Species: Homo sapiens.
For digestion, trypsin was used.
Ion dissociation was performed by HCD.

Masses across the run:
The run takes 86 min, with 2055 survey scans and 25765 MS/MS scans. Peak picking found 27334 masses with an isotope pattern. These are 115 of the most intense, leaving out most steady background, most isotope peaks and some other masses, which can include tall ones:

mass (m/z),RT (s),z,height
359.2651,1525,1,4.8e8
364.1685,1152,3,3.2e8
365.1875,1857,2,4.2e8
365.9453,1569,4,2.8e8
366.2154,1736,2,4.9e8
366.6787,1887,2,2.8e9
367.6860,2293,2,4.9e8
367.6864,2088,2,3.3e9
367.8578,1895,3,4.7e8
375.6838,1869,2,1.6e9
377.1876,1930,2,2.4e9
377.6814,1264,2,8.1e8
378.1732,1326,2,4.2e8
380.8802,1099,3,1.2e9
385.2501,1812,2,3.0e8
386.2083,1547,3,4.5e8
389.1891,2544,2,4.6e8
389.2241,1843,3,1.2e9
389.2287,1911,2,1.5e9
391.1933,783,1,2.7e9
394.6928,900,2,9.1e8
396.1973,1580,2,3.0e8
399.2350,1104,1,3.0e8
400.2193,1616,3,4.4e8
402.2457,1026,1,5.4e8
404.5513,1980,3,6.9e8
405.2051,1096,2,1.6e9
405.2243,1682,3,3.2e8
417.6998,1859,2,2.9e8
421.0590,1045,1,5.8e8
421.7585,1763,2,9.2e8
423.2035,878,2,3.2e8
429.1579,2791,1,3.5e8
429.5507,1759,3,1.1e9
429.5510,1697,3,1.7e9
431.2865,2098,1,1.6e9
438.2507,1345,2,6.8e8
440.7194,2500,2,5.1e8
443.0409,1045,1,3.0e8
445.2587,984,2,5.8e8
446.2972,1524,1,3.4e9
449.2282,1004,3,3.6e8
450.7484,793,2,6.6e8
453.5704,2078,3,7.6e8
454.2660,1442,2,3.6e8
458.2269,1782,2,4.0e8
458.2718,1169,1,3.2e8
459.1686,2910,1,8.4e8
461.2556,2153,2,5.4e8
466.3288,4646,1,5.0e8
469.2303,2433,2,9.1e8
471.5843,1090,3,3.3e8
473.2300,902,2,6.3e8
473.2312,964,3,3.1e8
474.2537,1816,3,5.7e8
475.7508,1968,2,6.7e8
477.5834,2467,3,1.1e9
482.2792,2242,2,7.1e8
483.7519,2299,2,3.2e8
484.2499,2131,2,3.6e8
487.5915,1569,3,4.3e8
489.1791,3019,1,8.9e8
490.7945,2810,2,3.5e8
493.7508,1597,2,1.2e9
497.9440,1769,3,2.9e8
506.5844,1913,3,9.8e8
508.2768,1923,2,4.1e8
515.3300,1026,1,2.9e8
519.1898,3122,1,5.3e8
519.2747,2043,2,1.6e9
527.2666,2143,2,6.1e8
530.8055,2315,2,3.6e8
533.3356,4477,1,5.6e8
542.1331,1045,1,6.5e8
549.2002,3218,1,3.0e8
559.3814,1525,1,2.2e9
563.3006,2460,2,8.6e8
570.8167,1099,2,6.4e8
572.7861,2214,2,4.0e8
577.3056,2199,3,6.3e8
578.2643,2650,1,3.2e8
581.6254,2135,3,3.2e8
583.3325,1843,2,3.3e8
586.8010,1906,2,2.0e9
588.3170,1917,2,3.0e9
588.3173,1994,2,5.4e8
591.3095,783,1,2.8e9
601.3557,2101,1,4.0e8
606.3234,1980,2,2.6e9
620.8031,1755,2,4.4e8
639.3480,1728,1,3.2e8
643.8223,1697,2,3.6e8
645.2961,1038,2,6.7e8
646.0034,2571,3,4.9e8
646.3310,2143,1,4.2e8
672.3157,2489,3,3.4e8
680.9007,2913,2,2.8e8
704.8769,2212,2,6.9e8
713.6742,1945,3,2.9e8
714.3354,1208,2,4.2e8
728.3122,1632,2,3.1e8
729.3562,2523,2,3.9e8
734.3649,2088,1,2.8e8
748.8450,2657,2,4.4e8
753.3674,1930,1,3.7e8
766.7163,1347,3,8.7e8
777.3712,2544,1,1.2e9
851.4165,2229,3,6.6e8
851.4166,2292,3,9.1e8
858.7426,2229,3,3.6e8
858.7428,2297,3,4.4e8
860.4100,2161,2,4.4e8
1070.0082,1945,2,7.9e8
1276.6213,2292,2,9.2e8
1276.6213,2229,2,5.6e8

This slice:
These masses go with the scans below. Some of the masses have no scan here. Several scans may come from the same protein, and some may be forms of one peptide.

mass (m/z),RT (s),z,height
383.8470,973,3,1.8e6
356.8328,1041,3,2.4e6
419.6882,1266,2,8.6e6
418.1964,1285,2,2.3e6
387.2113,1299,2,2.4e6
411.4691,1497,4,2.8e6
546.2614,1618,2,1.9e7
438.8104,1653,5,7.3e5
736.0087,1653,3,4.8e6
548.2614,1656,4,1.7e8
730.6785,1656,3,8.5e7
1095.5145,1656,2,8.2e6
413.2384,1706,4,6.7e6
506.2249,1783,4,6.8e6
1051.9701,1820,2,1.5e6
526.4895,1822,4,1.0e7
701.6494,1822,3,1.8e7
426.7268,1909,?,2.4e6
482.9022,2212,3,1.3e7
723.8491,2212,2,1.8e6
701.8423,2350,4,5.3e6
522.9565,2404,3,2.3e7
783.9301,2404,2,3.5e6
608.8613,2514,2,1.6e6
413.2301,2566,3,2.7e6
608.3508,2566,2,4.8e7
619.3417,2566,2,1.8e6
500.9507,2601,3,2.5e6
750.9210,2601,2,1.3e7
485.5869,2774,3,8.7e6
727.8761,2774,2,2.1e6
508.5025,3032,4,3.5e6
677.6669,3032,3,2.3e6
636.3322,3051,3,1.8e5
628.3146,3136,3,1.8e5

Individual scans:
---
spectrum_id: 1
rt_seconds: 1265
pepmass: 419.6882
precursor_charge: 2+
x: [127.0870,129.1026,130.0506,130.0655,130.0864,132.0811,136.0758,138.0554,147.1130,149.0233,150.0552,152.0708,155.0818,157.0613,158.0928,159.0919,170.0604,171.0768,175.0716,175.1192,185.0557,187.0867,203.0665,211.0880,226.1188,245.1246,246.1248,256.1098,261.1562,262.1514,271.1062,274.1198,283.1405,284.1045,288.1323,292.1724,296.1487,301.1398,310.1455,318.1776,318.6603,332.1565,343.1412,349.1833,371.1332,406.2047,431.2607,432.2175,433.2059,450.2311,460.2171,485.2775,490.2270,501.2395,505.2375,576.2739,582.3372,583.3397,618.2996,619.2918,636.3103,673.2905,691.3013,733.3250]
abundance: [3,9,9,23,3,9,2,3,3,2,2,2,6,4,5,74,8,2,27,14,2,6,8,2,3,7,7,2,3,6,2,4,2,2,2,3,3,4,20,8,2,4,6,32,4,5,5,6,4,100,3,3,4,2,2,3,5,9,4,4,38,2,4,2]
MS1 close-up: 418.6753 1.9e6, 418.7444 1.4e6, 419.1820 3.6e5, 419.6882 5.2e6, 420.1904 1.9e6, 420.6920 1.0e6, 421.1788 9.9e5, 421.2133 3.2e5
Proposed peptides:
* DSWTSSR, near certain, 99%
Source protein: Beta-crystallin B2 (CRYBB2, P43320)
Ion assignments: 450.2311 is y4 | 159.0919 is Imm-W | 636.3103 is y5 | 349.1833 is y3 | 175.0716 is a2 | 310.1455 is y5-NH3^2+ | 175.1192 is y1 | 203.0665 is b2 | 246.1248 is internal SW-CO | 245.1246 is y2-NH3 | 432.2175 is y4-H2O | 262.1514 is y2 | 158.0928 is y1-NH3 | 371.1332 is b3-H2O | 618.2996 is y5-H2O | 433.2059 is y4-NH3 | 332.1565 is y3-NH3 | 274.1198 is internal SW | 288.1323 is internal WT | 185.0557 is b2-H2O | 256.1098 is internal SW-H2O | 318.6603 is y5^2+

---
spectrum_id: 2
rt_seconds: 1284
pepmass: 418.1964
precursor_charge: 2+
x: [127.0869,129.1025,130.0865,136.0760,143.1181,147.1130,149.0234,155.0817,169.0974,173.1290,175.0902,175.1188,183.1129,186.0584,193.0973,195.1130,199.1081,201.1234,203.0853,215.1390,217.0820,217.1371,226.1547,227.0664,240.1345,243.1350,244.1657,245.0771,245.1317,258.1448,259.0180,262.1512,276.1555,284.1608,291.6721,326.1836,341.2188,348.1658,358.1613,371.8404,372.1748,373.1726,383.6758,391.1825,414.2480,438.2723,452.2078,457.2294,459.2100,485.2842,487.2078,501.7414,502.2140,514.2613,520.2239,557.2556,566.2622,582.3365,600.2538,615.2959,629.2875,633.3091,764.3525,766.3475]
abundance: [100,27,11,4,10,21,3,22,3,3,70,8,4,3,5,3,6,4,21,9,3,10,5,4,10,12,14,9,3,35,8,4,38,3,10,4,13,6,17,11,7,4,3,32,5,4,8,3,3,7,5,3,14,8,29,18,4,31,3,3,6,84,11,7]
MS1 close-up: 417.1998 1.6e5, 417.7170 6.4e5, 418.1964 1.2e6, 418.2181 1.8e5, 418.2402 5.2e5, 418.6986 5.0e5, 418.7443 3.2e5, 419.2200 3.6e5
Proposed peptides:
* AMLEN(deam)EK, near certain, 99%
Source protein: Moesin (MSN, P26038)
Ion assignments: 633.3091 is y5 | 175.0902 is a2 | 276.1555 is y2 | 258.1448 is y2-H2O | 391.1825 is y3 | 520.2239 is y4 | 129.1025 is y1-H2O | 203.0853 is b2 | 147.1130 is y1 | 358.1613 is internal LEN(deam) | 502.2140 is y4-H2O | 243.1350 is internal LE | 130.0865 is y1-NH3 | 764.3525 is y6 | 217.1371 is internal ML-CO | 245.0771 is internal EN(deam) | 215.1390 is internal LE-CO | 227.0664 is internal EN(deam)-H2O | 373.1726 is y3-H2O | 615.2959 is y5-H2O | 245.1317 is internal ML | 217.0820 is internal EN(deam)-CO

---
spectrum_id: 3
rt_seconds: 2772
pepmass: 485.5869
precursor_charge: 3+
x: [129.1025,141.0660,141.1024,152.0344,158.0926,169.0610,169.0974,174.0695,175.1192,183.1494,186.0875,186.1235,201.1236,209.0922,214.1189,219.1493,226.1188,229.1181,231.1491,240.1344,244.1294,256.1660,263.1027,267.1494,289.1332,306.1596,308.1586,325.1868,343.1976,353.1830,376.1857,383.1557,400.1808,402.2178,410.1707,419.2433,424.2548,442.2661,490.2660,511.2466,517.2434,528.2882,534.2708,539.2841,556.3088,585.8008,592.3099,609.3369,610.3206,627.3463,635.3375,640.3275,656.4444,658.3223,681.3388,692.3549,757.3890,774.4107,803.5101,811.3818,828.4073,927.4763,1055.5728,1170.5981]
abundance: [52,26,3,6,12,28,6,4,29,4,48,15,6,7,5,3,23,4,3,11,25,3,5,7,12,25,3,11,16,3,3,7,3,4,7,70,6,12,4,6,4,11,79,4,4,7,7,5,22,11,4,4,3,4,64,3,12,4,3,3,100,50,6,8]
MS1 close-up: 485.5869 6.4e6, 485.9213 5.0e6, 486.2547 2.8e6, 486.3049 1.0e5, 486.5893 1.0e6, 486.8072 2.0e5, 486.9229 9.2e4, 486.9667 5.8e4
Proposed peptides:
* ANVDKVFFDLMR, near certain, 99%
Source protein: Ras-related protein Ral-A (RALA, P11233) (or a close relative)
Ion assignments: 828.4073 is y6 | 534.2708 is y4 | 419.2433 is y3 | 681.3388 is y5 | 927.4763 is y7 | 186.0875 is b2 | 175.1192 is y1 | 169.0610 is b2-NH3 | 244.1294 is internal DK | 306.1596 is y2 | 610.3206 is b6-NH3 | 343.1976 is internal VDK | 186.1235 is internal NV-CO | 757.3890 is b7-NH3 | 289.1332 is y2-NH3 | 158.0926 is a2 | 442.2661 is internal VDKV | 627.3463 is b6 | 528.2882 is y8^2+ | 1170.5981 is y9 | 585.8008 is y9^2+ | 383.1557 is b4-NH3 | 410.1707 is internal FFD | 1055.5728 is y8 | 201.1236 is internal DL-CO | 511.2466 is b5-NH3 | 263.1027 is internal FD | 609.3369 is b6-H2O | 214.1189 is internal NV | 229.1181 is internal DL | 774.4107 is b7 | 490.2660 is internal DKVF | 635.3375 is y10^2+ | 402.2178 is y3-NH3 | 517.2434 is y4-NH3 | 400.1808 is b4 | 376.1857 is internal FDL | 811.3818 is y6-NH3 | 692.3549 is y11^2+

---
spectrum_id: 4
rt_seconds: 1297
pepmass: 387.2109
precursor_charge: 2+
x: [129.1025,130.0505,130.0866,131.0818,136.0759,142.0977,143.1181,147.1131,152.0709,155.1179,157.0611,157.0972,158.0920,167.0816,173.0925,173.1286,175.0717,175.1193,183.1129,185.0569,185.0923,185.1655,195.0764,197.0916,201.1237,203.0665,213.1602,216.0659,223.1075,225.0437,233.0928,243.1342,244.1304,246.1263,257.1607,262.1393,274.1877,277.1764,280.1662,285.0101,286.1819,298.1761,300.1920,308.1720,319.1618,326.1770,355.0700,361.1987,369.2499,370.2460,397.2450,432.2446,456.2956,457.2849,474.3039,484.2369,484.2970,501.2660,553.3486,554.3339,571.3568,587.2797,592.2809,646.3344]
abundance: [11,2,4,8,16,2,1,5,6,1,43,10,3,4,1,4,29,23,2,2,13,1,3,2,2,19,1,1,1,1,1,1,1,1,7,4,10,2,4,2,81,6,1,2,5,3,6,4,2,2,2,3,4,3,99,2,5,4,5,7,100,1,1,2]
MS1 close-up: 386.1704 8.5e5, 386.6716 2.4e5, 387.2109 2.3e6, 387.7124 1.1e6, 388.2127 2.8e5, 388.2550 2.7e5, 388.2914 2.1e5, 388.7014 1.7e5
Proposed peptides:
* SDPSIVR, very likely, 90%
Source protein: Neuron-specific calcium-binding protein hippocalcin (HPCA, P84074) (or a close relative)
Ion assignments: 571.3568 is y5 | 474.3039 is y4 | 286.1819 is y5^2+ | 175.0717 is a2 | 175.1193 is y1 | 203.0665 is b2 | 185.0923 is internal PS | 274.1877 is y2 | 157.0972 is internal PS-CO | 257.1607 is y2-NH3 | 554.3339 is y5-NH3 | 298.1761 is internal PSI | 553.3486 is y5-H2O | 280.1662 is internal PSI-H2O | 456.2956 is y4-H2O | 173.1286 is internal SI-CO | 167.0816 is internal PS-H2O | 158.0920 is y1-NH3 | 201.1237 is internal SI | 397.2450 is internal PSIV | 185.0569 is b2-H2O | 370.2460 is y3-NH3 | 277.1764 is y5-H2O^2+ | 183.1129 is internal SI-H2O | 213.1602 is internal IV | 185.1655 is internal IV-CO | 300.1920 is internal SIV

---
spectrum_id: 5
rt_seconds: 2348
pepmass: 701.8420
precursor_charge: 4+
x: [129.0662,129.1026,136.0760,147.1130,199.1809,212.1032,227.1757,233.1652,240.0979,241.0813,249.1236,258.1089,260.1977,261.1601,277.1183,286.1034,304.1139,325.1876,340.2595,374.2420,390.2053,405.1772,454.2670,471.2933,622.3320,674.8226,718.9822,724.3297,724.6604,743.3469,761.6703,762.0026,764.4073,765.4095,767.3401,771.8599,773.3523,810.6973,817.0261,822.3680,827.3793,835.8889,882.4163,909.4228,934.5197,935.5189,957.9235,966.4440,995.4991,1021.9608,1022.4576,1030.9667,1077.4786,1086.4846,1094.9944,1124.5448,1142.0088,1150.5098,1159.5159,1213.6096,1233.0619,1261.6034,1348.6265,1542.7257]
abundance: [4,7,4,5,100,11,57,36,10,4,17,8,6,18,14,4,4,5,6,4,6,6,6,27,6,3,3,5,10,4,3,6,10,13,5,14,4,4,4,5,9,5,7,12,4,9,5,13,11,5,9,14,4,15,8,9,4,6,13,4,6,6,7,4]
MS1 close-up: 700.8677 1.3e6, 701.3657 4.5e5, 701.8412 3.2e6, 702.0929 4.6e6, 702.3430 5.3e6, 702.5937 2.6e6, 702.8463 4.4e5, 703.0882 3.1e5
Proposed peptides: no reliable match

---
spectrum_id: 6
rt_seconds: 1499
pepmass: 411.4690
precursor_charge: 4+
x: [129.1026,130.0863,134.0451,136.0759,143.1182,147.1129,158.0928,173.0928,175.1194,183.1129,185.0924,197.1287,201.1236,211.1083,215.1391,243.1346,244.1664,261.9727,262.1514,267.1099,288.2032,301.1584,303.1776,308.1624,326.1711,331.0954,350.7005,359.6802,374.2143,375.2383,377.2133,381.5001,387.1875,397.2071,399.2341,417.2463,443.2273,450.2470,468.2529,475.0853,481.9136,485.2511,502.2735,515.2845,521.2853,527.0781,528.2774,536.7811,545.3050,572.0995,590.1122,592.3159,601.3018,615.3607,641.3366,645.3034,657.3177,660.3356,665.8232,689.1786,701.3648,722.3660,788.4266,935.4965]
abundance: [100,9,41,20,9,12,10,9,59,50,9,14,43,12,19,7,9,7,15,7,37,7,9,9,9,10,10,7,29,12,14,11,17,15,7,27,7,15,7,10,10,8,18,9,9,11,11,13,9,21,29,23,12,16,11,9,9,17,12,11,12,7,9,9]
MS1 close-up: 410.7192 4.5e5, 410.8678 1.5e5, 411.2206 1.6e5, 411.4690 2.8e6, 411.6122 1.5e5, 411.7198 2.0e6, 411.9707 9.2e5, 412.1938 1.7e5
Proposed peptides:
* AKLEEHFKN(deam)QELR, very likely, 95%
Source protein: Importin-5 (IPO5, O00410)
Ion assignments: 175.1194 is y1 | 183.1129 is b2-NH3 | 288.2032 is y2 | 417.2463 is y3 | 660.3356 is y5 | 536.7811 is y8^2+ | 665.8232 is y10^2+ | 601.3018 is y9^2+ | 528.2774 is y4-NH3 | 158.0928 is y1-NH3 | 481.9136 is y11^3+ | 545.3050 is y4 | 935.4965 is y7 | 788.4266 is y6 | 399.2341 is y3-H2O | 468.2529 is y7^2+ | 722.3660 is y11^2+

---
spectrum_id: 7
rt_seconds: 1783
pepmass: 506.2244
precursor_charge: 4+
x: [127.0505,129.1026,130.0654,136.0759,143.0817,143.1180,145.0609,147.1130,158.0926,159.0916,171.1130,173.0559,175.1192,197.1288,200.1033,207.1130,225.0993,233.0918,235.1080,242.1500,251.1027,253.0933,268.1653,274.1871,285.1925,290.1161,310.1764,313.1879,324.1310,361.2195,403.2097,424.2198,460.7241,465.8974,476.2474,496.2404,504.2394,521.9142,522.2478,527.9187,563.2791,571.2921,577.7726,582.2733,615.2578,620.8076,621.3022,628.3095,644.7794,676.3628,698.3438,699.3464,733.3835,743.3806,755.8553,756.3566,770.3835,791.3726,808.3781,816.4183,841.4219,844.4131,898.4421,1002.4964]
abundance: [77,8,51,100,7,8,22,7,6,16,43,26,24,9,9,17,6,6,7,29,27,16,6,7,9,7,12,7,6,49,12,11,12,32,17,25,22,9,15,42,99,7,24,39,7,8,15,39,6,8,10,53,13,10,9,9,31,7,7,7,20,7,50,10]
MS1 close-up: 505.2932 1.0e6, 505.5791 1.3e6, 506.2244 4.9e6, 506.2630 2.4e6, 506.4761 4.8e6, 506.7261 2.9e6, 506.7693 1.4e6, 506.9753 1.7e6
Proposed peptides:
* GDYADH(cam)QQWMGLSDSVR, toss-up, 45%
* GDYAD(cam)HQQWMGLSDSVR, long shot, 10%
* (cam)-GDYADHQQWMGLSDSVR, long shot, 10%
* GDYADHQQWM(cam)GLSDSVR, long shot, 5%
Localization is not certain.
Source protein: Gamma-crystallin D (CRYGD, P07320), if the peptide is right
Ion assignments under the best match: 136.0759 is Imm-Y | 563.2791 is y5 | 361.2195 is y3 | 173.0559 is b2 | 175.1192 is y1 | 145.0609 is a2 | 476.2474 is y4 | 159.0916 is Imm-W | 733.3835 is y7 | 676.3628 is y6 | 274.1871 is y2 | 158.0926 is y1-NH3

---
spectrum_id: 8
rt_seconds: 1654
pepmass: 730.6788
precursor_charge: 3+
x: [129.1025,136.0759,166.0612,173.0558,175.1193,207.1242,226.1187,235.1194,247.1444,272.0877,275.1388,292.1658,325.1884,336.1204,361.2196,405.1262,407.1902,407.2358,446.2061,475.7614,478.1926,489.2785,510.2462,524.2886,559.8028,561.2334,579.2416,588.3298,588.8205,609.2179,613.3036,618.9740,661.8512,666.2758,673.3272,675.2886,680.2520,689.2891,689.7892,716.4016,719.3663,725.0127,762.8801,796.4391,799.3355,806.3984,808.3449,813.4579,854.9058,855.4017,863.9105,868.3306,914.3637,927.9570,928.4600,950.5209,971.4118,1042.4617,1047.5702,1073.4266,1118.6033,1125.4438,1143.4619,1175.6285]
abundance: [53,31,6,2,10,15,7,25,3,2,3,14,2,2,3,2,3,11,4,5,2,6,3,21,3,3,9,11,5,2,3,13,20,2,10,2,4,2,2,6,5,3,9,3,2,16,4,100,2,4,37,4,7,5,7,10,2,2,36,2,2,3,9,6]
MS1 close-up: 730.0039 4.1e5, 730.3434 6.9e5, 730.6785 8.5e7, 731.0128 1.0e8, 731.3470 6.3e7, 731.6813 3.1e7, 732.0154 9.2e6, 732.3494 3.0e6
Proposed peptides:
* GDYKDSSDFGAPHPQVQSVR, near certain, 99%
Source protein: Beta-crystallin B2 (CRYBB2, P43320)
Ion assignments: 813.4579 is y7 | 863.9105 is y16^2+ | 1047.5702 is y9 | 136.0759 is Imm-Y | 235.1194 is internal PH | 524.2886 is y9^2+ | 661.8512 is y12^2+ | 806.3984 is y15^2+ | 207.1242 is internal PH-CO | 292.1658 is internal YK | 618.9740 is y17^3+ | 407.2358 is y7^2+ | 175.1193 is y1 | 950.5209 is y8 | 673.3272 is y18^3+ | 579.2416 is b5 | 1143.4619 is b11 | 762.8801 is y14^2+ | 226.1187 is internal PQ | 928.4600 is y17^2+ isotope | 716.4016 is y6 | 489.2785 is y4 | 1175.6285 is y11 | 927.9570 is y17^2+ | 475.7614 is y8^2+ | 719.3663 is y13^2+ | 868.3306 is b8 | 446.2061 is b4-H2O | 855.4017 is y16-NH3^2+ | 407.1902 is internal DYK | 559.8028 is y10^2+ | 561.2334 is b5-H2O | 361.2196 is y3 | 796.4391 is y7-NH3 | 1125.4438 is b11-H2O | 666.2758 is b6 | 854.9058 is y16-H2O^2+ | 689.7892 is b13^2+ isotope | 405.1262 is internal DSSD | 1118.6033 is y10 | 689.2891 is b13^2+ | 325.1884 is internal PQV | 336.1204 is b3 | 173.0558 is b2

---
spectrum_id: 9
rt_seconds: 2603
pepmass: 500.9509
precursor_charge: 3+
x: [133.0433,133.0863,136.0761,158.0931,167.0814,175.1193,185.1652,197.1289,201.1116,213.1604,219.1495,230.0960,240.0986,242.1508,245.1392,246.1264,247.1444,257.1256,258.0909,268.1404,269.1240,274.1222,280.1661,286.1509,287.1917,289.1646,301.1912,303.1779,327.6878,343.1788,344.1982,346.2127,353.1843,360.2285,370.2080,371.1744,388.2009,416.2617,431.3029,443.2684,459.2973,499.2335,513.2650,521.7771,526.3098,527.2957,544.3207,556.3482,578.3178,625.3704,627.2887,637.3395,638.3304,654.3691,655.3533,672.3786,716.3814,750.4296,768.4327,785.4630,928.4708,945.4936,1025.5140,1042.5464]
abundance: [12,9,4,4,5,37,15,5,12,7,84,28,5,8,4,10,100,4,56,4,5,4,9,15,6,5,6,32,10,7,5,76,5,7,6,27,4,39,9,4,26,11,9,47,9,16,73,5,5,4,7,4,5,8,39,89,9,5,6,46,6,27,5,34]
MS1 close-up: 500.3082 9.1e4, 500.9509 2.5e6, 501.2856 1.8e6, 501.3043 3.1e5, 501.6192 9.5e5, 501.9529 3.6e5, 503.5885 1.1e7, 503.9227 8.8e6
Proposed peptides:
* VFVLPC(cam)IQQIQR, near certain, 99%
Source protein: Flotillin-1 (FLOT1, O75955)
Ion assignments: 247.1444 is b2 | 672.3786 is y5 | 219.1495 is a2 | 346.2127 is b3 | 544.3207 is y4 | 258.0909 is internal PC(cam) | 521.7771 is y8^2+ | 785.4630 is y6 | 655.3533 is y5-NH3 | 416.2617 is y3 | 175.1193 is y1 | 1042.5464 is y8 | 303.1779 is y2 | 230.0960 is internal PC(cam)-CO | 945.4936 is y7 | 371.1744 is internal LPC(cam) | 459.2973 is b4 | 527.2957 is y4-NH3 | 185.1652 is internal VL-CO | 286.1509 is y2-NH3 | 133.0433 is Imm-C(cam) | 499.2335 is internal PC(cam)IQ | 246.1264 is internal C(cam)I-CO | 513.2650 is y8-NH3^2+ | 431.3029 is a4 | 716.3814 is b6 | 526.3098 is y4-H2O | 242.1508 is internal IQ | 360.2285 is internal FVL | 213.1604 is internal VL | 627.2887 is internal PC(cam)IQQ | 928.4708 is y7-NH3 | 768.4327 is y6-NH3 | 370.2080 is internal IQQ | 1025.5140 is y8-NH3 | 578.3178 is y9^2+ | 556.3482 is b5 | 257.1256 is internal QQ | 158.0931 is y1-NH3 | 274.1222 is internal C(cam)I

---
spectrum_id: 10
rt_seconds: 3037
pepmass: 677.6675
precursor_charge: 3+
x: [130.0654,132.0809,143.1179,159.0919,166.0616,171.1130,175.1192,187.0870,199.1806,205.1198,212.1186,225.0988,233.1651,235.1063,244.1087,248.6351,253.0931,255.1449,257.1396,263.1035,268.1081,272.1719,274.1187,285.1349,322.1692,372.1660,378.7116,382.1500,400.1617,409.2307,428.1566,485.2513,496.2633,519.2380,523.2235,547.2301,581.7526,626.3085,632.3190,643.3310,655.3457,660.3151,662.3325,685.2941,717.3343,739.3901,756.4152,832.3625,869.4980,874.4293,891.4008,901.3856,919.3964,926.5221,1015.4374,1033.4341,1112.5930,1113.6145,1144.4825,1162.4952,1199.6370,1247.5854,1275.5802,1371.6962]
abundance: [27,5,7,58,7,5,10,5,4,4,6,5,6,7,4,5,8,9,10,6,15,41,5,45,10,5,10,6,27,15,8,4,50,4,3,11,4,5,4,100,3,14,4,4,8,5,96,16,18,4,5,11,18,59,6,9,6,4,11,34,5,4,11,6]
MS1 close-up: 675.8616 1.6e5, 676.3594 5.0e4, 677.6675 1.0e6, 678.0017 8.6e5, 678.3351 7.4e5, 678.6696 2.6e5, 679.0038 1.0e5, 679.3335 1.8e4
Proposed peptides:
* FHDFLGDSWGILFSHPR, near certain, 99%
Source protein: Peroxiredoxin-6 (PRDX6, P30041)
Ion assignments: 643.3310 is y5 | 756.4152 is y6 | 926.5221 is y8 | 159.0919 is Imm-W | 496.2633 is y4 | 285.1349 is b2 | 272.1719 is y2 | 1162.4952 is b10 | 400.1617 is b3 | 869.4980 is y7 | 919.3964 is b8 | 832.3625 is b7 | 409.2307 is y3 | 660.3151 is b5 | 1144.4825 is b10-H2O | 547.2301 is b4 | 1275.5802 is b11 | 901.3856 is b8-H2O | 257.1396 is a2 | 378.7116 is y6^2+ | 322.1692 is y5^2+ | 175.1192 is y1 | 255.1449 is y2-NH3 | 717.3343 is b6 | 253.0931 is internal HD | 143.1179 is internal LG-CO | 235.1063 is internal FS | 382.1500 is b3-H2O | 1112.5930 is y9 | 263.1035 is internal DF | 1199.6370 is y10 | 171.1130 is internal LG | 372.1660 is a3 | 626.3085 is y5-NH3 | 274.1187 is b4^2+ | 739.3901 is y6-NH3 | 225.0988 is internal SH | 891.4008 is a8 | 248.6351 is y4^2+ | 205.1198 is y3^2+ | 519.2380 is a4 | 485.2513 is internal LFSH | 244.1087 is internal WG | 581.7526 is b10^2+ | 1247.5854 is a11 | 632.3190 is a5

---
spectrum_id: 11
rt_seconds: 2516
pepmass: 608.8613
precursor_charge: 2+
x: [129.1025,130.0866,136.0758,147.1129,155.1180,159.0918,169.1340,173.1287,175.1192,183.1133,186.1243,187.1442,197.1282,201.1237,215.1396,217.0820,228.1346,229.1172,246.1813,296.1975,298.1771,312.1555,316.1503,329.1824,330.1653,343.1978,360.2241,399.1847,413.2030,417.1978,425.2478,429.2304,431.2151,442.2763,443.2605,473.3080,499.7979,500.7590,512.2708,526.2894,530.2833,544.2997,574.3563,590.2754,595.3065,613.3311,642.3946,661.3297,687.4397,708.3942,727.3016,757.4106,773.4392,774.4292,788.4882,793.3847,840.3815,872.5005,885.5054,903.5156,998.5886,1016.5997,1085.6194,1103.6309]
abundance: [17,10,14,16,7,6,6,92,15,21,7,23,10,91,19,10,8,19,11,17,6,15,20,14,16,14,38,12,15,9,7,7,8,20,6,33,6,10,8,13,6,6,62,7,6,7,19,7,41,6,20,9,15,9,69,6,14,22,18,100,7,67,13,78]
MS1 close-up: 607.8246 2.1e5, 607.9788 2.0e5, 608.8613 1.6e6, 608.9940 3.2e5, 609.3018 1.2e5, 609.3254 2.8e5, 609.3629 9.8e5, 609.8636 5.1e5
Proposed peptides:
* ISLN(deam)TLTLNVK, near certain, 99%
Source protein: Flotillin-1 (FLOT1, O75955)
Ion assignments: 903.5156 is y8 | 173.1287 is a2 | 201.1237 is b2 | 1103.6309 is y10 | 788.4882 is y7 | 1016.5997 is y9 | 574.3563 is y5 | 687.4397 is y6 | 360.2241 is y3 | 473.3080 is y4 | 187.1442 is internal TL-CO | 183.1133 is b2-H2O | 316.1503 is internal SLN(deam) | 215.1396 is internal TL | 229.1172 is internal LN(deam) | 885.5054 is y8-H2O | 296.1975 is b3-H2O | 129.1025 is y1-H2O | 330.1653 is internal LN(deam)T | 147.1129 is y1 | 312.1555 is internal LN(deam)T-H2O | 343.1978 is y3-NH3 | 329.1824 is internal TLN | 1085.6194 is y10-H2O | 246.1813 is y2 | 217.0820 is internal N(deam)T | 197.1282 is internal TL-H2O | 130.0866 is y1-NH3 | 417.1978 is internal SLN(deam)T | 228.1346 is internal LN | 512.2708 is b5-H2O | 431.2151 is internal N(deam)TLT | 429.2304 is b4 | 998.5886 is y9-H2O | 530.2833 is b5 | 499.7979 is y9-H2O^2+ | 443.2605 is y8-H2O^2+

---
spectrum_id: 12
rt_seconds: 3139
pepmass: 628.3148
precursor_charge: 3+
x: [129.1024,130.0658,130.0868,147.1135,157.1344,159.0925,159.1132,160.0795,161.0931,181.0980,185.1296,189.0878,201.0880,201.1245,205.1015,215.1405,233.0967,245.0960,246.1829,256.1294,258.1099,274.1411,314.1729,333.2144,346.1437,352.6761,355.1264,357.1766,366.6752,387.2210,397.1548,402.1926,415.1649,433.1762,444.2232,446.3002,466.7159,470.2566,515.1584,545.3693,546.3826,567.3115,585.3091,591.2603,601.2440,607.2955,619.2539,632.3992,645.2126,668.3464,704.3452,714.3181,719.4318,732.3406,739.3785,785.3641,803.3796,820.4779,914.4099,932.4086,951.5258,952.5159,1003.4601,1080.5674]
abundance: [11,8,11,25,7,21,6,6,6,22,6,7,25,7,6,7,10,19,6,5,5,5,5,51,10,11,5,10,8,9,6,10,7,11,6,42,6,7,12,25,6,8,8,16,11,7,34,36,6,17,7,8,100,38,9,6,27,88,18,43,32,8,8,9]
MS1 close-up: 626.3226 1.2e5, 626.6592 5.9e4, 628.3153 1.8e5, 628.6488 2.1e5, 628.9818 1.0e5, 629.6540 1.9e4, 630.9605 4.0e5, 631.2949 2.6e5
Proposed peptides:
* M(ox)PTSWLAEMTSSVISVK, near certain, 99%
Source protein: Coxsackievirus and adenovirus receptor (CXADR, P78310)
Ion assignments: 719.4318 is y7 | 820.4779 is y8 | 333.2144 is y3 | 932.4086 is b8 | 446.3002 is y4 | 732.3406 is b6 | 632.3992 is y6 | 619.2539 is b5 | 951.5258 is y9 | 803.3796 is b7 | 201.0880 is internal AE | 147.1135 is y1 | 545.3693 is y5 | 181.0980 is b2-CH4SO | 159.0925 is Imm-W | 245.0960 is b2 | 914.4099 is b8-H2O | 668.3464 is b6-CH4SO | 591.2603 is a5 | 130.0868 is y1-NH3 | 129.1024 is y1-H2O | 601.2440 is b5-H2O | 433.1762 is b4 | 346.1437 is b3 | 233.0967 is internal MT | 1080.5674 is y10 | 739.3785 is b7-CH4SO | 585.3091 is internal PTSWL | 415.1649 is b4-H2O | 704.3452 is a6 | 201.1245 is internal IS | 157.1344 is internal LA-CO | 215.1405 is y4-NH3^2+ | 189.0878 is internal TS | 785.3641 is b7-H2O | 246.1829 is y2 | 185.1296 is internal LA | 205.1015 is internal MT-CO | 161.0931 is internal TS-CO | 256.1294 is internal SSV-H2O | 314.1729 is internal LAE | 274.1411 is internal SSV

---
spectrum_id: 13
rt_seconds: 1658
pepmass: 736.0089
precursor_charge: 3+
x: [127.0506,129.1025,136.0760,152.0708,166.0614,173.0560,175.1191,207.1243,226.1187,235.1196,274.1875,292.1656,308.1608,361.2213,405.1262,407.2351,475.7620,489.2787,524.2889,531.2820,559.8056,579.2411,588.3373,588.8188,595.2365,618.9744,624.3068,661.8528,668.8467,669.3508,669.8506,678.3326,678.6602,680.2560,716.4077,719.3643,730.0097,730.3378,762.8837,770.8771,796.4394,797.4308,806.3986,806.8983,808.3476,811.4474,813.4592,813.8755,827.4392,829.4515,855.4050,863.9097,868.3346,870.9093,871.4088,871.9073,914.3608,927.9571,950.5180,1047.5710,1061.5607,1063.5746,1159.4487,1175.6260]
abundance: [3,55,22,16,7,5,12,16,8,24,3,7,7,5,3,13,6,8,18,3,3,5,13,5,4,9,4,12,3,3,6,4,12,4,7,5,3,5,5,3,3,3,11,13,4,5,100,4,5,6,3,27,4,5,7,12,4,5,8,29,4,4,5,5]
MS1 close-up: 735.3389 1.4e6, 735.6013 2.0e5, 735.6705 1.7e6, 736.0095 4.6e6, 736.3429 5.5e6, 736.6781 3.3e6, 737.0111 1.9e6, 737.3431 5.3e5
Proposed peptides: unassigned

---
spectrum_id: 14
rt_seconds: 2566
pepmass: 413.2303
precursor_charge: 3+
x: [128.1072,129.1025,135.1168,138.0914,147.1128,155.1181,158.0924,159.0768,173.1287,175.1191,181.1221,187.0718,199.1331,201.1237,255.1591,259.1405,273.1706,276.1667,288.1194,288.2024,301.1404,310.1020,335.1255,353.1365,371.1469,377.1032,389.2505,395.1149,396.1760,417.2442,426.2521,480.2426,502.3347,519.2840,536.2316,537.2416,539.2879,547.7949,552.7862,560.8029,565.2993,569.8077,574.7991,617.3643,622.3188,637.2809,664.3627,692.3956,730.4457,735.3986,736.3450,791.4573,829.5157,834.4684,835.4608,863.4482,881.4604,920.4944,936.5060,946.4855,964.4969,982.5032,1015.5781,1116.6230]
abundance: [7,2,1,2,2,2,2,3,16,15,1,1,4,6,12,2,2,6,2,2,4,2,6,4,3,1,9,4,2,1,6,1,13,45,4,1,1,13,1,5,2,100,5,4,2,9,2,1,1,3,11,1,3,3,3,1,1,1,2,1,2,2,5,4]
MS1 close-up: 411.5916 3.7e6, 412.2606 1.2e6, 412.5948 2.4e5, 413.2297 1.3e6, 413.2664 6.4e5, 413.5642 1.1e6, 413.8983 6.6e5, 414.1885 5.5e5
Proposed peptides:
* VTGEVLDILTR, carrying a sodium ion in place of a proton (+21.982 Da) at an undetermined site, very likely, 90%
Source protein: Flotillin-1 (FLOT1, O75955)
Ion assignments: 569.8077 is y10^2+ | 519.2840 is y9^2+ | 173.1287 is a2 | 175.1191 is y1 | 502.3347 is y4 | 736.3450 is b7 | 389.2505 is y3 | 276.1667 is y2 | 201.1237 is b2 | 560.8029 is y10-H2O^2+ | 617.3643 is y5 | 829.5157 is y7 | 159.0768 is internal TG | 259.1405 is y2-NH3 | 158.0924 is y1-NH3 | 310.1020 is internal TGE(na) | 730.4457 is y6

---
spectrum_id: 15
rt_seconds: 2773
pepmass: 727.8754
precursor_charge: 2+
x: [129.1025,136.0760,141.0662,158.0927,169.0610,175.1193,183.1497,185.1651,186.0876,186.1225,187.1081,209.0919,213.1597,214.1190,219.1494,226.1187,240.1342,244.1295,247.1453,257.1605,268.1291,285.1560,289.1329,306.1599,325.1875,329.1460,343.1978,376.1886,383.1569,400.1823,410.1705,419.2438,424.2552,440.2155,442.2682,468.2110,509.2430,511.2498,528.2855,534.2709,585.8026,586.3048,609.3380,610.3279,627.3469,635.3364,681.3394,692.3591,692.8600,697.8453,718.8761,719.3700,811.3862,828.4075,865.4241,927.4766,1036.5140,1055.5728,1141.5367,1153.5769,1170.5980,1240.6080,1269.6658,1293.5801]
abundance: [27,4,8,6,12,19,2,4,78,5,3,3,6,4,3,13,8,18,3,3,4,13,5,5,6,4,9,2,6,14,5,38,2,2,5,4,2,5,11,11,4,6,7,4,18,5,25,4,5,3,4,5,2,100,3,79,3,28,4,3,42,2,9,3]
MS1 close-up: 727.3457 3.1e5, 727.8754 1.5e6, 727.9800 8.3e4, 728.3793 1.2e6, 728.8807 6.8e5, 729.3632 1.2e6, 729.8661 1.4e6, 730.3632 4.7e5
Same neutral mass as scan 3, in a different charge state and at about the same time. The peaks in common include scan 3's y5, y6, y7, y8, y9, y9^2+, y10^2+ and y11^2+.
Proposed peptides:
* ANVDKVFFDLMR, near certain, 99%
Source protein: Ras-related protein Ral-A (RALA, P11233) (or a close relative)
Ion assignments: 828.4075 is y6 | 927.4766 is y7 | 186.0876 is b2 | 1170.5980 is y9 | 419.2438 is y3 | 1055.5728 is y8 | 681.3394 is y5 | 175.1193 is y1 | 627.3469 is b6 | 244.1295 is internal DK | 400.1823 is b4 | 285.1560 is b3 | 169.0610 is b2-NH3 | 534.2709 is y4 | 343.1978 is internal VDK | 1269.6658 is y10 | 609.3380 is b6-H2O | 158.0927 is a2 | 383.1569 is b4-NH3 | 442.2682 is internal VDKV | 511.2498 is b5-NH3 | 410.1705 is internal FFD | 719.3700 is precursor-NH3^2+ | 186.1225 is internal NV-CO | 692.8600 is y11^2+ isotope | 289.1329 is y2-NH3 | 306.1599 is y2 | 635.3364 is y10^2+ | 692.3591 is y11^2+ | 585.8026 is y9^2+ | 329.1460 is internal NVD | 214.1190 is internal NV | 718.8761 is precursor-H2O^2+ | 268.1291 is b3-NH3 | 257.1605 is a3 | 247.1453 is internal VF | 219.1494 is internal VF-CO | 1036.5140 is b9 | 1153.5769 is y9-NH3 | 376.1886 is internal FDL | 509.2430 is internal VFFD | 811.3862 is y6-NH3

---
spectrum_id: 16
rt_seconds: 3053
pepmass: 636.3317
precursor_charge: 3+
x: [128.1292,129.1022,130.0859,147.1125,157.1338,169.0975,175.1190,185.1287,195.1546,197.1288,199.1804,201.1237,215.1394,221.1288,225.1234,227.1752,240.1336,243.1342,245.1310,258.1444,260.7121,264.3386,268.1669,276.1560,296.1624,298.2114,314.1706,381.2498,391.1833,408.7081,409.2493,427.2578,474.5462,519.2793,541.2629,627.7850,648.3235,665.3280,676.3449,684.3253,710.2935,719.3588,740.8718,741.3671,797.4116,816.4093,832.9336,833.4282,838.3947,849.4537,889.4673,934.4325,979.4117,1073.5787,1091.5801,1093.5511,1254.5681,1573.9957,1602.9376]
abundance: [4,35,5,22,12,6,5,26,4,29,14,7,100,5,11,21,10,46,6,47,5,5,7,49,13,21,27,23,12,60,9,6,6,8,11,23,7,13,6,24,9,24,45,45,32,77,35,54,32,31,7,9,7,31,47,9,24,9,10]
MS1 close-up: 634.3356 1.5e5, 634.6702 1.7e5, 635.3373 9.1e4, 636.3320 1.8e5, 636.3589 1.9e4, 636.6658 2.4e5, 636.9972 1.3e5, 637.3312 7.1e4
Proposed peptides:
* ELAILLGMLDPAEKDEK with a sodium ion in place of a proton (+21.982 Da); the site is not settled, very likely, 90%
Source protein: Peroxiredoxin-6 (PRDX6, P30041)
Ion assignments: 215.1394 is a2 | 816.4093 is y7 | 408.7081 is y7^2+ | 833.4282 is y15^2+ isotope | 276.1560 is y2 | 1091.5801 is b10 | 258.1444 is y2-H2O | 243.1342 is b2 | 741.3671 is y13^2+ isotope | 740.8718 is y13^2+ | 832.9336 is y15^2+ | 129.1022 is y1-H2O | 797.4116 is y14^2+ | 1073.5787 is b10-H2O | 314.1706 is b3 | 185.1287 is internal LA | 719.3588 is y6 | 684.3253 is y12^2+ | 1254.5681 is y11 | 627.7850 is y11^2+ | 147.1125 is y1 | 298.2114 is internal LAI | 227.1752 is internal IL | 199.1804 is internal IL-CO | 296.1624 is b3-H2O | 391.1833 is y3 | 157.1338 is internal LA-CO | 225.1234 is b2-H2O | 541.2629 is internal PAEKD | 409.2493 is b4-H2O | 519.2793 is y4 | 648.3235 is y5 | 889.4673 is y16^2+ | 427.2578 is b4 | 169.0975 is internal PA | 245.1310 is internal ML | 130.0859 is y1-NH3

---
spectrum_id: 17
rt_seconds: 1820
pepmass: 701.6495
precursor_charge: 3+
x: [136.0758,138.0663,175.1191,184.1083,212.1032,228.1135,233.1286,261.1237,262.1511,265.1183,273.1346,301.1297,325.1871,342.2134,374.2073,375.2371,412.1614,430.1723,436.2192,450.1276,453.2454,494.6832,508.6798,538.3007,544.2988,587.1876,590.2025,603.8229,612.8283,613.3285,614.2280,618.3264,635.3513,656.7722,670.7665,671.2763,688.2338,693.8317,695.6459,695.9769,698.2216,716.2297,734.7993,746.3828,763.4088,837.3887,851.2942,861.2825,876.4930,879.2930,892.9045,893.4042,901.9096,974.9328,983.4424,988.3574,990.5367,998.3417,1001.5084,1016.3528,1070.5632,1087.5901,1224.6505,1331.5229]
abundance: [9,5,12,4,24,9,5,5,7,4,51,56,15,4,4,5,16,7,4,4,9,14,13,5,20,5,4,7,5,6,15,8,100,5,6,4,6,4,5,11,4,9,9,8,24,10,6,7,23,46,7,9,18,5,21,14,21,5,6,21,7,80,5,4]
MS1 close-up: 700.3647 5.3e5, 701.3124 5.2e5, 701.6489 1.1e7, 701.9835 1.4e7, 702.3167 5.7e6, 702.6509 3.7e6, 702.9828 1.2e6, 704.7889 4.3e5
Proposed peptides:
* HYEC(cam)SSDHPNLQPYLSR, near certain, 99%
Source protein: Gamma-crystallin D (CRYGD, P07320)
Ion assignments: 635.3513 is y5 | 1087.5901 is y9 | 301.1297 is b2 | 273.1346 is a2 | 879.2930 is b7 | 763.4088 is y6 | 212.1032 is internal PN | 876.4930 is y7 | 1016.3528 is b8 | 990.5367 is y8 | 983.4424 is y16^2+ | 544.2988 is y9^2+ | 901.9096 is y15^2+ | 412.1614 is b3-H2O | 325.1871 is internal PNL | 614.2280 is b10^2+ | 988.3574 is a8 | 508.6798 is b8^2+ | 175.1191 is y1 | 695.9769 is precursor-NH3^3+ | 837.3887 is y14^2+ | 893.4042 is y15-NH3^2+ | 453.2454 is internal PNLQ | 734.7993 is b12^2+ | 136.0758 is Imm-Y | 746.3828 is y6-NH3 | 618.3264 is y5-NH3 | 892.9045 is y15-H2O^2+ | 430.1723 is b3 | 262.1511 is y2 | 603.8229 is y10-H2O^2+ | 1070.5632 is y9-NH3 | 861.2825 is b7-H2O | 670.7665 is b11^2+ | 613.3285 is y10^2+ isotope | 851.2942 is a7 | 612.8283 is y10^2+ | 538.3007 is y4 | 261.1237 is internal PY | 1224.6505 is y10 | 695.6459 is precursor-H2O^3+ | 375.2371 is y3 | 998.3417 is b8-H2O | 233.1286 is internal PY-CO | 974.9328 is y16-NH3^2+ | 450.1276 is internal C(cam)SSD | 590.2025 is b4 | 184.1083 is internal PN-CO | 374.2073 is internal PYL

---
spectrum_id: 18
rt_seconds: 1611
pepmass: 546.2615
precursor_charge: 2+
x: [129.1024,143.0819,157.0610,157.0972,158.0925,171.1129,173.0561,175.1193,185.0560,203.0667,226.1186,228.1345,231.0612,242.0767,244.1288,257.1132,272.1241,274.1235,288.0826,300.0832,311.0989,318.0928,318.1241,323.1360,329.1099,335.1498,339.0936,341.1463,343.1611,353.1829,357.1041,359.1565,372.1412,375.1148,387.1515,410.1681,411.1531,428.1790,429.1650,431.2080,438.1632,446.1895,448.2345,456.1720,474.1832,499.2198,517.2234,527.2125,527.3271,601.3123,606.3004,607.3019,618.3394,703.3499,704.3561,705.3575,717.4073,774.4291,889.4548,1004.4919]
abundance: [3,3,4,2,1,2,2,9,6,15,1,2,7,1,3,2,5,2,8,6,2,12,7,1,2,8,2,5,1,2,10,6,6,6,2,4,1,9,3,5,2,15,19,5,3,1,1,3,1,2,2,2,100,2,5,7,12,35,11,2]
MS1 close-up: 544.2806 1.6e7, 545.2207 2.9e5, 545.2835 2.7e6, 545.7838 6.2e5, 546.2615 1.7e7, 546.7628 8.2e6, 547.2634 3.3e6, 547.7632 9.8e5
Proposed peptides:
* SDDGVAVIC(cam)R, near certain, 99%
Source protein: Cell adhesion molecule 2 (CADM2, Q8N3J6)
Ion assignments: 618.3394 is y5 | 774.4291 is y7 | 448.2345 is y3 | 446.1895 is a5 | 203.0667 is b2 | 318.0928 is b3 | 717.4073 is y6 | 889.4548 is y8 | 357.1041 is b4-H2O | 175.1193 is y1 | 288.0826 is internal DDG | 335.1498 is y2 | 231.0612 is internal DD | 318.1241 is y2-NH3 | 375.1148 is b4 | 300.0832 is b3-H2O | 185.0560 is b2-H2O | 431.2080 is y3-NH3 | 456.1720 is b5-H2O | 272.1241 is internal DGV | 474.1832 is b5 | 129.1024 is internal GV-CO | 527.2125 is b6-H2O | 274.1235 is internal IC(cam) | 387.1515 is internal DDGV | 171.1129 is internal VA | 228.1345 is internal GVA | 157.0972 is internal GV | 601.3123 is y5-NH3 | 173.0561 is internal DG | 1004.4919 is y9 | 343.1611 is internal DGVA | 158.0925 is y1-NH3

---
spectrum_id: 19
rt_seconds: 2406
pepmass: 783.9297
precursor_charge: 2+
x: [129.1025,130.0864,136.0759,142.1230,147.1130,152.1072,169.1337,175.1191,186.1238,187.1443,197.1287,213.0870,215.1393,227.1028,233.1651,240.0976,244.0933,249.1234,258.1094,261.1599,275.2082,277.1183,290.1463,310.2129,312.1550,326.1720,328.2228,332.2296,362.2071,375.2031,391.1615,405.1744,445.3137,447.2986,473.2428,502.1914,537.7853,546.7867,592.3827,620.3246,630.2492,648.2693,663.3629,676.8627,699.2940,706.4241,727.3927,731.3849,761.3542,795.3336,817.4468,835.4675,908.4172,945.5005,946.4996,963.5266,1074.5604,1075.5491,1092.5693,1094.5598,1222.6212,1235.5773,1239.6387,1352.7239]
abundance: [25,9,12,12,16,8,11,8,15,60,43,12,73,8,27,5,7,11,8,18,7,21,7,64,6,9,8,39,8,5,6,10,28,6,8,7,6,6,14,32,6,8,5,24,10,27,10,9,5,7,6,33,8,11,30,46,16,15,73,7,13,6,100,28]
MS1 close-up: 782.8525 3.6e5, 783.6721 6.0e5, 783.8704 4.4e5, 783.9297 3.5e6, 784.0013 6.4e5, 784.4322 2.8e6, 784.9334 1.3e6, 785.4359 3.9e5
Proposed peptides:
* LTIFEQENFLGKK, near certain, 99%
Source protein: Beta-crystallin A4 (CRYBA4, P53673)
Ion assignments: 1239.6387 is y10 | 215.1393 is b2 | 1092.5693 is y9 | 310.2129 is b3-H2O | 187.1443 is a2 | 963.5266 is y8 | 197.1287 is b2-H2O | 332.2296 is y3 | 835.4675 is y7 | 620.3246 is y10^2+ | 946.4996 is y8-NH3 | 1352.7239 is y11 | 445.3137 is y4 | 706.4241 is y6 | 233.1651 is internal IF-CO | 129.1025 is y1-H2O | 676.8627 is y11^2+ | 277.1183 is internal FE | 261.1599 is internal IF | 1074.5604 is y9-H2O | 147.1130 is y1 | 1075.5491 is y9-NH3 | 186.1238 is internal GK | 592.3827 is y5 | 1222.6212 is y10-NH3 | 249.1234 is internal FE-CO | 405.1744 is internal FEQ | 727.3927 is y12^2+ | 130.0864 is y1-NH3 | 328.2228 is b3 | 362.2071 is internal TIF | 258.1094 is internal EQ | 244.0933 is internal EN | 275.2082 is y2 | 546.7867 is y9^2+ | 537.7853 is y9-H2O^2+ | 391.1615 is internal ENF | 240.0976 is internal EQ-H2O | 375.2031 is internal NFL

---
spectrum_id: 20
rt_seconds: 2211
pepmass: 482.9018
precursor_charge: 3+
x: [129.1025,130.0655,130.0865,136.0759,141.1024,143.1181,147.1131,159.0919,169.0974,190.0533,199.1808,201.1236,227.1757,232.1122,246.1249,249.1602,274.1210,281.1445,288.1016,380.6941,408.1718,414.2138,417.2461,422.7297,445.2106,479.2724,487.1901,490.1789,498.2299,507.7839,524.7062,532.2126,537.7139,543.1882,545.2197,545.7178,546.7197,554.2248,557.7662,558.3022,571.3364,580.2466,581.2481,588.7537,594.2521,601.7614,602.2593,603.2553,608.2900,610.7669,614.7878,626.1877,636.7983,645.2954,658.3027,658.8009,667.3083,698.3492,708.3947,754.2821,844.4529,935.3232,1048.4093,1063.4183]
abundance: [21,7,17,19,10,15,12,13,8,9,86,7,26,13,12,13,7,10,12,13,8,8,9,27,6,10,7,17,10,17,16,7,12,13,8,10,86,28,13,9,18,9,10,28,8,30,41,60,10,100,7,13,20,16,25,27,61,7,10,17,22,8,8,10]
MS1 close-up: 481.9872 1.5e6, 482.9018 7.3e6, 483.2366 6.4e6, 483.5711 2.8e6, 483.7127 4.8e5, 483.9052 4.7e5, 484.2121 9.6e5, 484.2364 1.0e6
Proposed peptides: unidentified

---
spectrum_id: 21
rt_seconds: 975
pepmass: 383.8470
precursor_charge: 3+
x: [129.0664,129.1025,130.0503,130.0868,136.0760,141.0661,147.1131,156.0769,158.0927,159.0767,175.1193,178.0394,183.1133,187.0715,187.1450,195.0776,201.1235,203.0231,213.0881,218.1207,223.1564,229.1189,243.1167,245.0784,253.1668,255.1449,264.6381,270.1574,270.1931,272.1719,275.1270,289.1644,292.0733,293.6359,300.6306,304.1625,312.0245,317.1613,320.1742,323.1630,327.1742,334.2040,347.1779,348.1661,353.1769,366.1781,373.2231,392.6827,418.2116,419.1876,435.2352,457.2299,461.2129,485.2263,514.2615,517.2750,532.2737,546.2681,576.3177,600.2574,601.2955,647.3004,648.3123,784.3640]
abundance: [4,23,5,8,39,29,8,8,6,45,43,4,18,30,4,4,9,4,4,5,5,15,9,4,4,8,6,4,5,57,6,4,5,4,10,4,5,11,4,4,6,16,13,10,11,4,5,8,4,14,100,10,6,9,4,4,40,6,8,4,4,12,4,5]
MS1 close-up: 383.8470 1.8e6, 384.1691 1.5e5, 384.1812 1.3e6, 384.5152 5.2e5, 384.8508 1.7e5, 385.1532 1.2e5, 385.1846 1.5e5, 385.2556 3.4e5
Proposed peptides:
* EVHHDIRED, near certain, 99%
Source protein: Coxsackievirus and adenovirus receptor (CXADR, P78310)
Ion assignments: 532.2737 is y4 | 229.1189 is b2 | 419.1876 is y3 | 647.3004 is y5 | 300.6306 is b5-H2O^2+ | 348.1661 is b3-H2O | 243.1167 is b4-H2O^2+ | 485.2263 is b4-H2O | 201.1235 is a2 | 392.6827 is y6^2+ | 461.2129 is y7^2+ | 784.3640 is y6 | 514.2615 is y4-H2O | 245.0784 is y2-H2O | 600.2574 is b5-H2O | 366.1781 is b3

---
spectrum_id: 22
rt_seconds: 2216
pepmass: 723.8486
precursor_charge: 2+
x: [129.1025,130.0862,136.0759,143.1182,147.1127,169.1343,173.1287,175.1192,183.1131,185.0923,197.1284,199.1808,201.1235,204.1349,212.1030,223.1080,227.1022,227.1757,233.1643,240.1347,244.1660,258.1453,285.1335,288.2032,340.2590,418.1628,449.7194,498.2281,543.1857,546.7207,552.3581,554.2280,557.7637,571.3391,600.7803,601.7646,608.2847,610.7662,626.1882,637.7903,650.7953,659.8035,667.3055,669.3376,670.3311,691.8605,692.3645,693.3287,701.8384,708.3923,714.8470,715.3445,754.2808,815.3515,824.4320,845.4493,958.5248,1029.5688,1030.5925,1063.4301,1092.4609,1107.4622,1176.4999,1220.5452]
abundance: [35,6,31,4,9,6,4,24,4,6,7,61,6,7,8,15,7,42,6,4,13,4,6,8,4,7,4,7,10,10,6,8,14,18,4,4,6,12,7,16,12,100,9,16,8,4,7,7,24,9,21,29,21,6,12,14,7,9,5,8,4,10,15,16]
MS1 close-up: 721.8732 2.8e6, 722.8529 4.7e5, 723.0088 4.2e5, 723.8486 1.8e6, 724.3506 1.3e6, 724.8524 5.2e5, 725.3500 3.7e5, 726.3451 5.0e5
Proposed peptides:
* IILYENPNFTGK with a calcium ion in place of two protons (+37.947 Da); the site is not settled, long shot, 30%
Source protein: Beta-crystallin B2 (CRYBB2, P43320), if the peptide is right
Ion assignments: 199.1808 is a2 | 227.1757 is b2 | 129.1025 is y1-H2O | 136.0759 is Imm-Y | 715.3445 is precursor-NH3^2+ | 714.8470 is precursor-H2O^2+ | 1220.5452 is y10 | 610.7662 is y10^2+ | 667.3055 is y11^2+ | 147.1127 is y1 | 554.2280 is y9^2+ | 204.1349 is y2 | 130.0862 is y1-NH3 | 601.7646 is y10-H2O^2+ | 340.2590 is b3

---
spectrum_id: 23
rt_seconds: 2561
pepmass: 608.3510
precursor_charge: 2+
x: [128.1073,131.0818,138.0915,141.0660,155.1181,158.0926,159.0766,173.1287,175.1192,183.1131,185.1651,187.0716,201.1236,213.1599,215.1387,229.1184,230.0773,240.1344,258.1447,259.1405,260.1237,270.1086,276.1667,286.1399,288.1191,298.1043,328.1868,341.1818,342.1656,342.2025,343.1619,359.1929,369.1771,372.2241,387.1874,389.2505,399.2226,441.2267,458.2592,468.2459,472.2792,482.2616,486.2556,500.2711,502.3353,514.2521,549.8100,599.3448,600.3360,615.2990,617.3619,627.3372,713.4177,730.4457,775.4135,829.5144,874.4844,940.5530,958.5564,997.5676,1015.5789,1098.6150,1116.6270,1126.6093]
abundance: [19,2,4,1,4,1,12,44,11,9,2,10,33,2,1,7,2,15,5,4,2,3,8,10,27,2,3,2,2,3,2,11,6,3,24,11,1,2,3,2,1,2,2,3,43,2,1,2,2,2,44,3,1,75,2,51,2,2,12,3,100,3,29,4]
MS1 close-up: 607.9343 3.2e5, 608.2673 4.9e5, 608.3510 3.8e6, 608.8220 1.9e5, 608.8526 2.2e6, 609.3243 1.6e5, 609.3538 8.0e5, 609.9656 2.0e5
Relative to scan 14, the neutral mass is about 21.98 Da lighter. Shared peaks include scan 14's b2, y1, y2, y3, y4, y5, y6 and y7.
Proposed peptides:
* VTGEVLDILTR, near certain, 99%
Source protein: Flotillin-1 (FLOT1, O75955)
Ion assignments: 1015.5789 is y9 | 730.4457 is y6 | 829.5144 is y7 | 173.1287 is a2 | 617.3619 is y5 | 502.3353 is y4 | 201.1236 is b2 | 1116.6270 is y10 | 288.1191 is internal TGE | 387.1874 is b4 | 240.1344 is b3-H2O | 159.0766 is internal TG | 958.5564 is y8 | 389.2505 is y3 | 359.1929 is a4 | 175.1192 is y1 | 187.0716 is internal GE | 286.1399 is internal GEV | 183.1131 is b2-H2O | 276.1667 is y2 | 229.1184 is internal EV | 369.1771 is b4-H2O | 258.1447 is b3 | 259.1405 is y2-NH3 | 328.1868 is internal VLD | 458.2592 is a5 | 997.5676 is y9-H2O | 270.1086 is internal TGE-H2O | 342.2025 is internal EVL | 372.2241 is y3-NH3 | 1098.6150 is y10-H2O | 599.3448 is b6 | 486.2556 is b5 | 600.3360 is y5-NH3 | 213.1599 is internal VL | 185.1651 is internal VL-CO | 468.2459 is b5-H2O | 131.0818 is internal TG-CO | 141.0660 is internal TG-H2O | 158.0926 is y1-NH3 | 399.2226 is internal GEVL | 215.1387 is internal LT | 549.8100 is y10-H2O^2+ | 713.4177 is y6-NH3

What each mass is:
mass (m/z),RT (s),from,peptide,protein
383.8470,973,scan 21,EVHHDIRED,CXADR
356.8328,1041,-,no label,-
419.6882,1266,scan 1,DSWTSSR,CRYBB2
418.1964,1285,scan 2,AMLEN(deam)EK,MSN
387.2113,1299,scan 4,SDPSIVR,HPCA (or a close relative)
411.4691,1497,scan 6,AKLEEHFKN(deam)QELR,IPO5
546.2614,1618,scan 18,SDDGVAVIC(cam)R,CADM2
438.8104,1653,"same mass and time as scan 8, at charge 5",GDYKDSSDFGAPHPQVQSVR,CRYBB2
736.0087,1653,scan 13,no label,-
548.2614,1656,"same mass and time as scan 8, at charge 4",GDYKDSSDFGAPHPQVQSVR,CRYBB2
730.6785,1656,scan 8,GDYKDSSDFGAPHPQVQSVR,CRYBB2
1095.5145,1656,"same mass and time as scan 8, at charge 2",GDYKDSSDFGAPHPQVQSVR,CRYBB2
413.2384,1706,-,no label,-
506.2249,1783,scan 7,GDYADH(cam)QQWMGLSDSVR (only a guess),"CRYGD, if the peptide is right"
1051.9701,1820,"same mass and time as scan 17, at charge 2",HYEC(cam)SSDHPNLQPYLSR,CRYGD
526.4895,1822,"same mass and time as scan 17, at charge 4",HYEC(cam)SSDHPNLQPYLSR,CRYGD
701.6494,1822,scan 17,HYEC(cam)SSDHPNLQPYLSR,CRYGD
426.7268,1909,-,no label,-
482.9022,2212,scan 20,no label,-
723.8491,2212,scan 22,"IILYENPNFTGK plus a calcium ion in place of two protons (+37.947 Da), site not determined (only a guess)","CRYBB2, if the peptide is right"
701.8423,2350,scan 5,no label,-
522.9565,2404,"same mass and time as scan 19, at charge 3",LTIFEQENFLGKK,CRYBA4
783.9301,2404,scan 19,LTIFEQENFLGKK,CRYBA4
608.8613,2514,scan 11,ISLN(deam)TLTLNVK,FLOT1
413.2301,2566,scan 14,VTGEVLDILTR with a sodium ion in place of a proton (+21.982 Da) (unlocalised),FLOT1
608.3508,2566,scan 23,VTGEVLDILTR,FLOT1
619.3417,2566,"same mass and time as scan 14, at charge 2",VTGEVLDILTR with a sodium ion in place of a proton (+21.982 Da); the site is not settled,FLOT1
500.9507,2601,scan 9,VFVLPC(cam)IQQIQR,FLOT1
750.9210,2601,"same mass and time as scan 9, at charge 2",VFVLPC(cam)IQQIQR,FLOT1
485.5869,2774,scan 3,ANVDKVFFDLMR,RALA (or a close relative)
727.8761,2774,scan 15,ANVDKVFFDLMR,RALA (or a close relative)
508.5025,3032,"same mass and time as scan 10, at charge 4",FHDFLGDSWGILFSHPR,PRDX6
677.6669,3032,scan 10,FHDFLGDSWGILFSHPR,PRDX6
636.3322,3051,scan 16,"ELAILLGMLDPAEKDEK and a sodium ion in place of a proton (+21.982 Da), position not fixed by the fragments",PRDX6
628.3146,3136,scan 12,M(ox)PTSWLAEMTSSVISVK,CXADR

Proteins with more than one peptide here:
- Scans 1 and 8: 2 peptides of Beta-crystallin B2 (CRYBB2, P43320). These scans cover residues 83-89 and 169-188 of its 205 residues. Scan 22 may belong here too.
- Scans 9, 11, 14 and 23: 3 peptides of Flotillin-1 (FLOT1, O75955). These scans cover residues 29-51 and 393-403 of its 427 residues.
- Scans 10 and 16: 2 peptides of Peroxiredoxin-6 (PRDX6, P30041). These scans cover residues 25-41 and 109-125 of its 224 residues.
- Scans 12 and 21: 2 peptides of Coxsackievirus and adenovirus receptor (CXADR, P78310). These scans cover residues 184-200 and 272-280 of its 365 residues.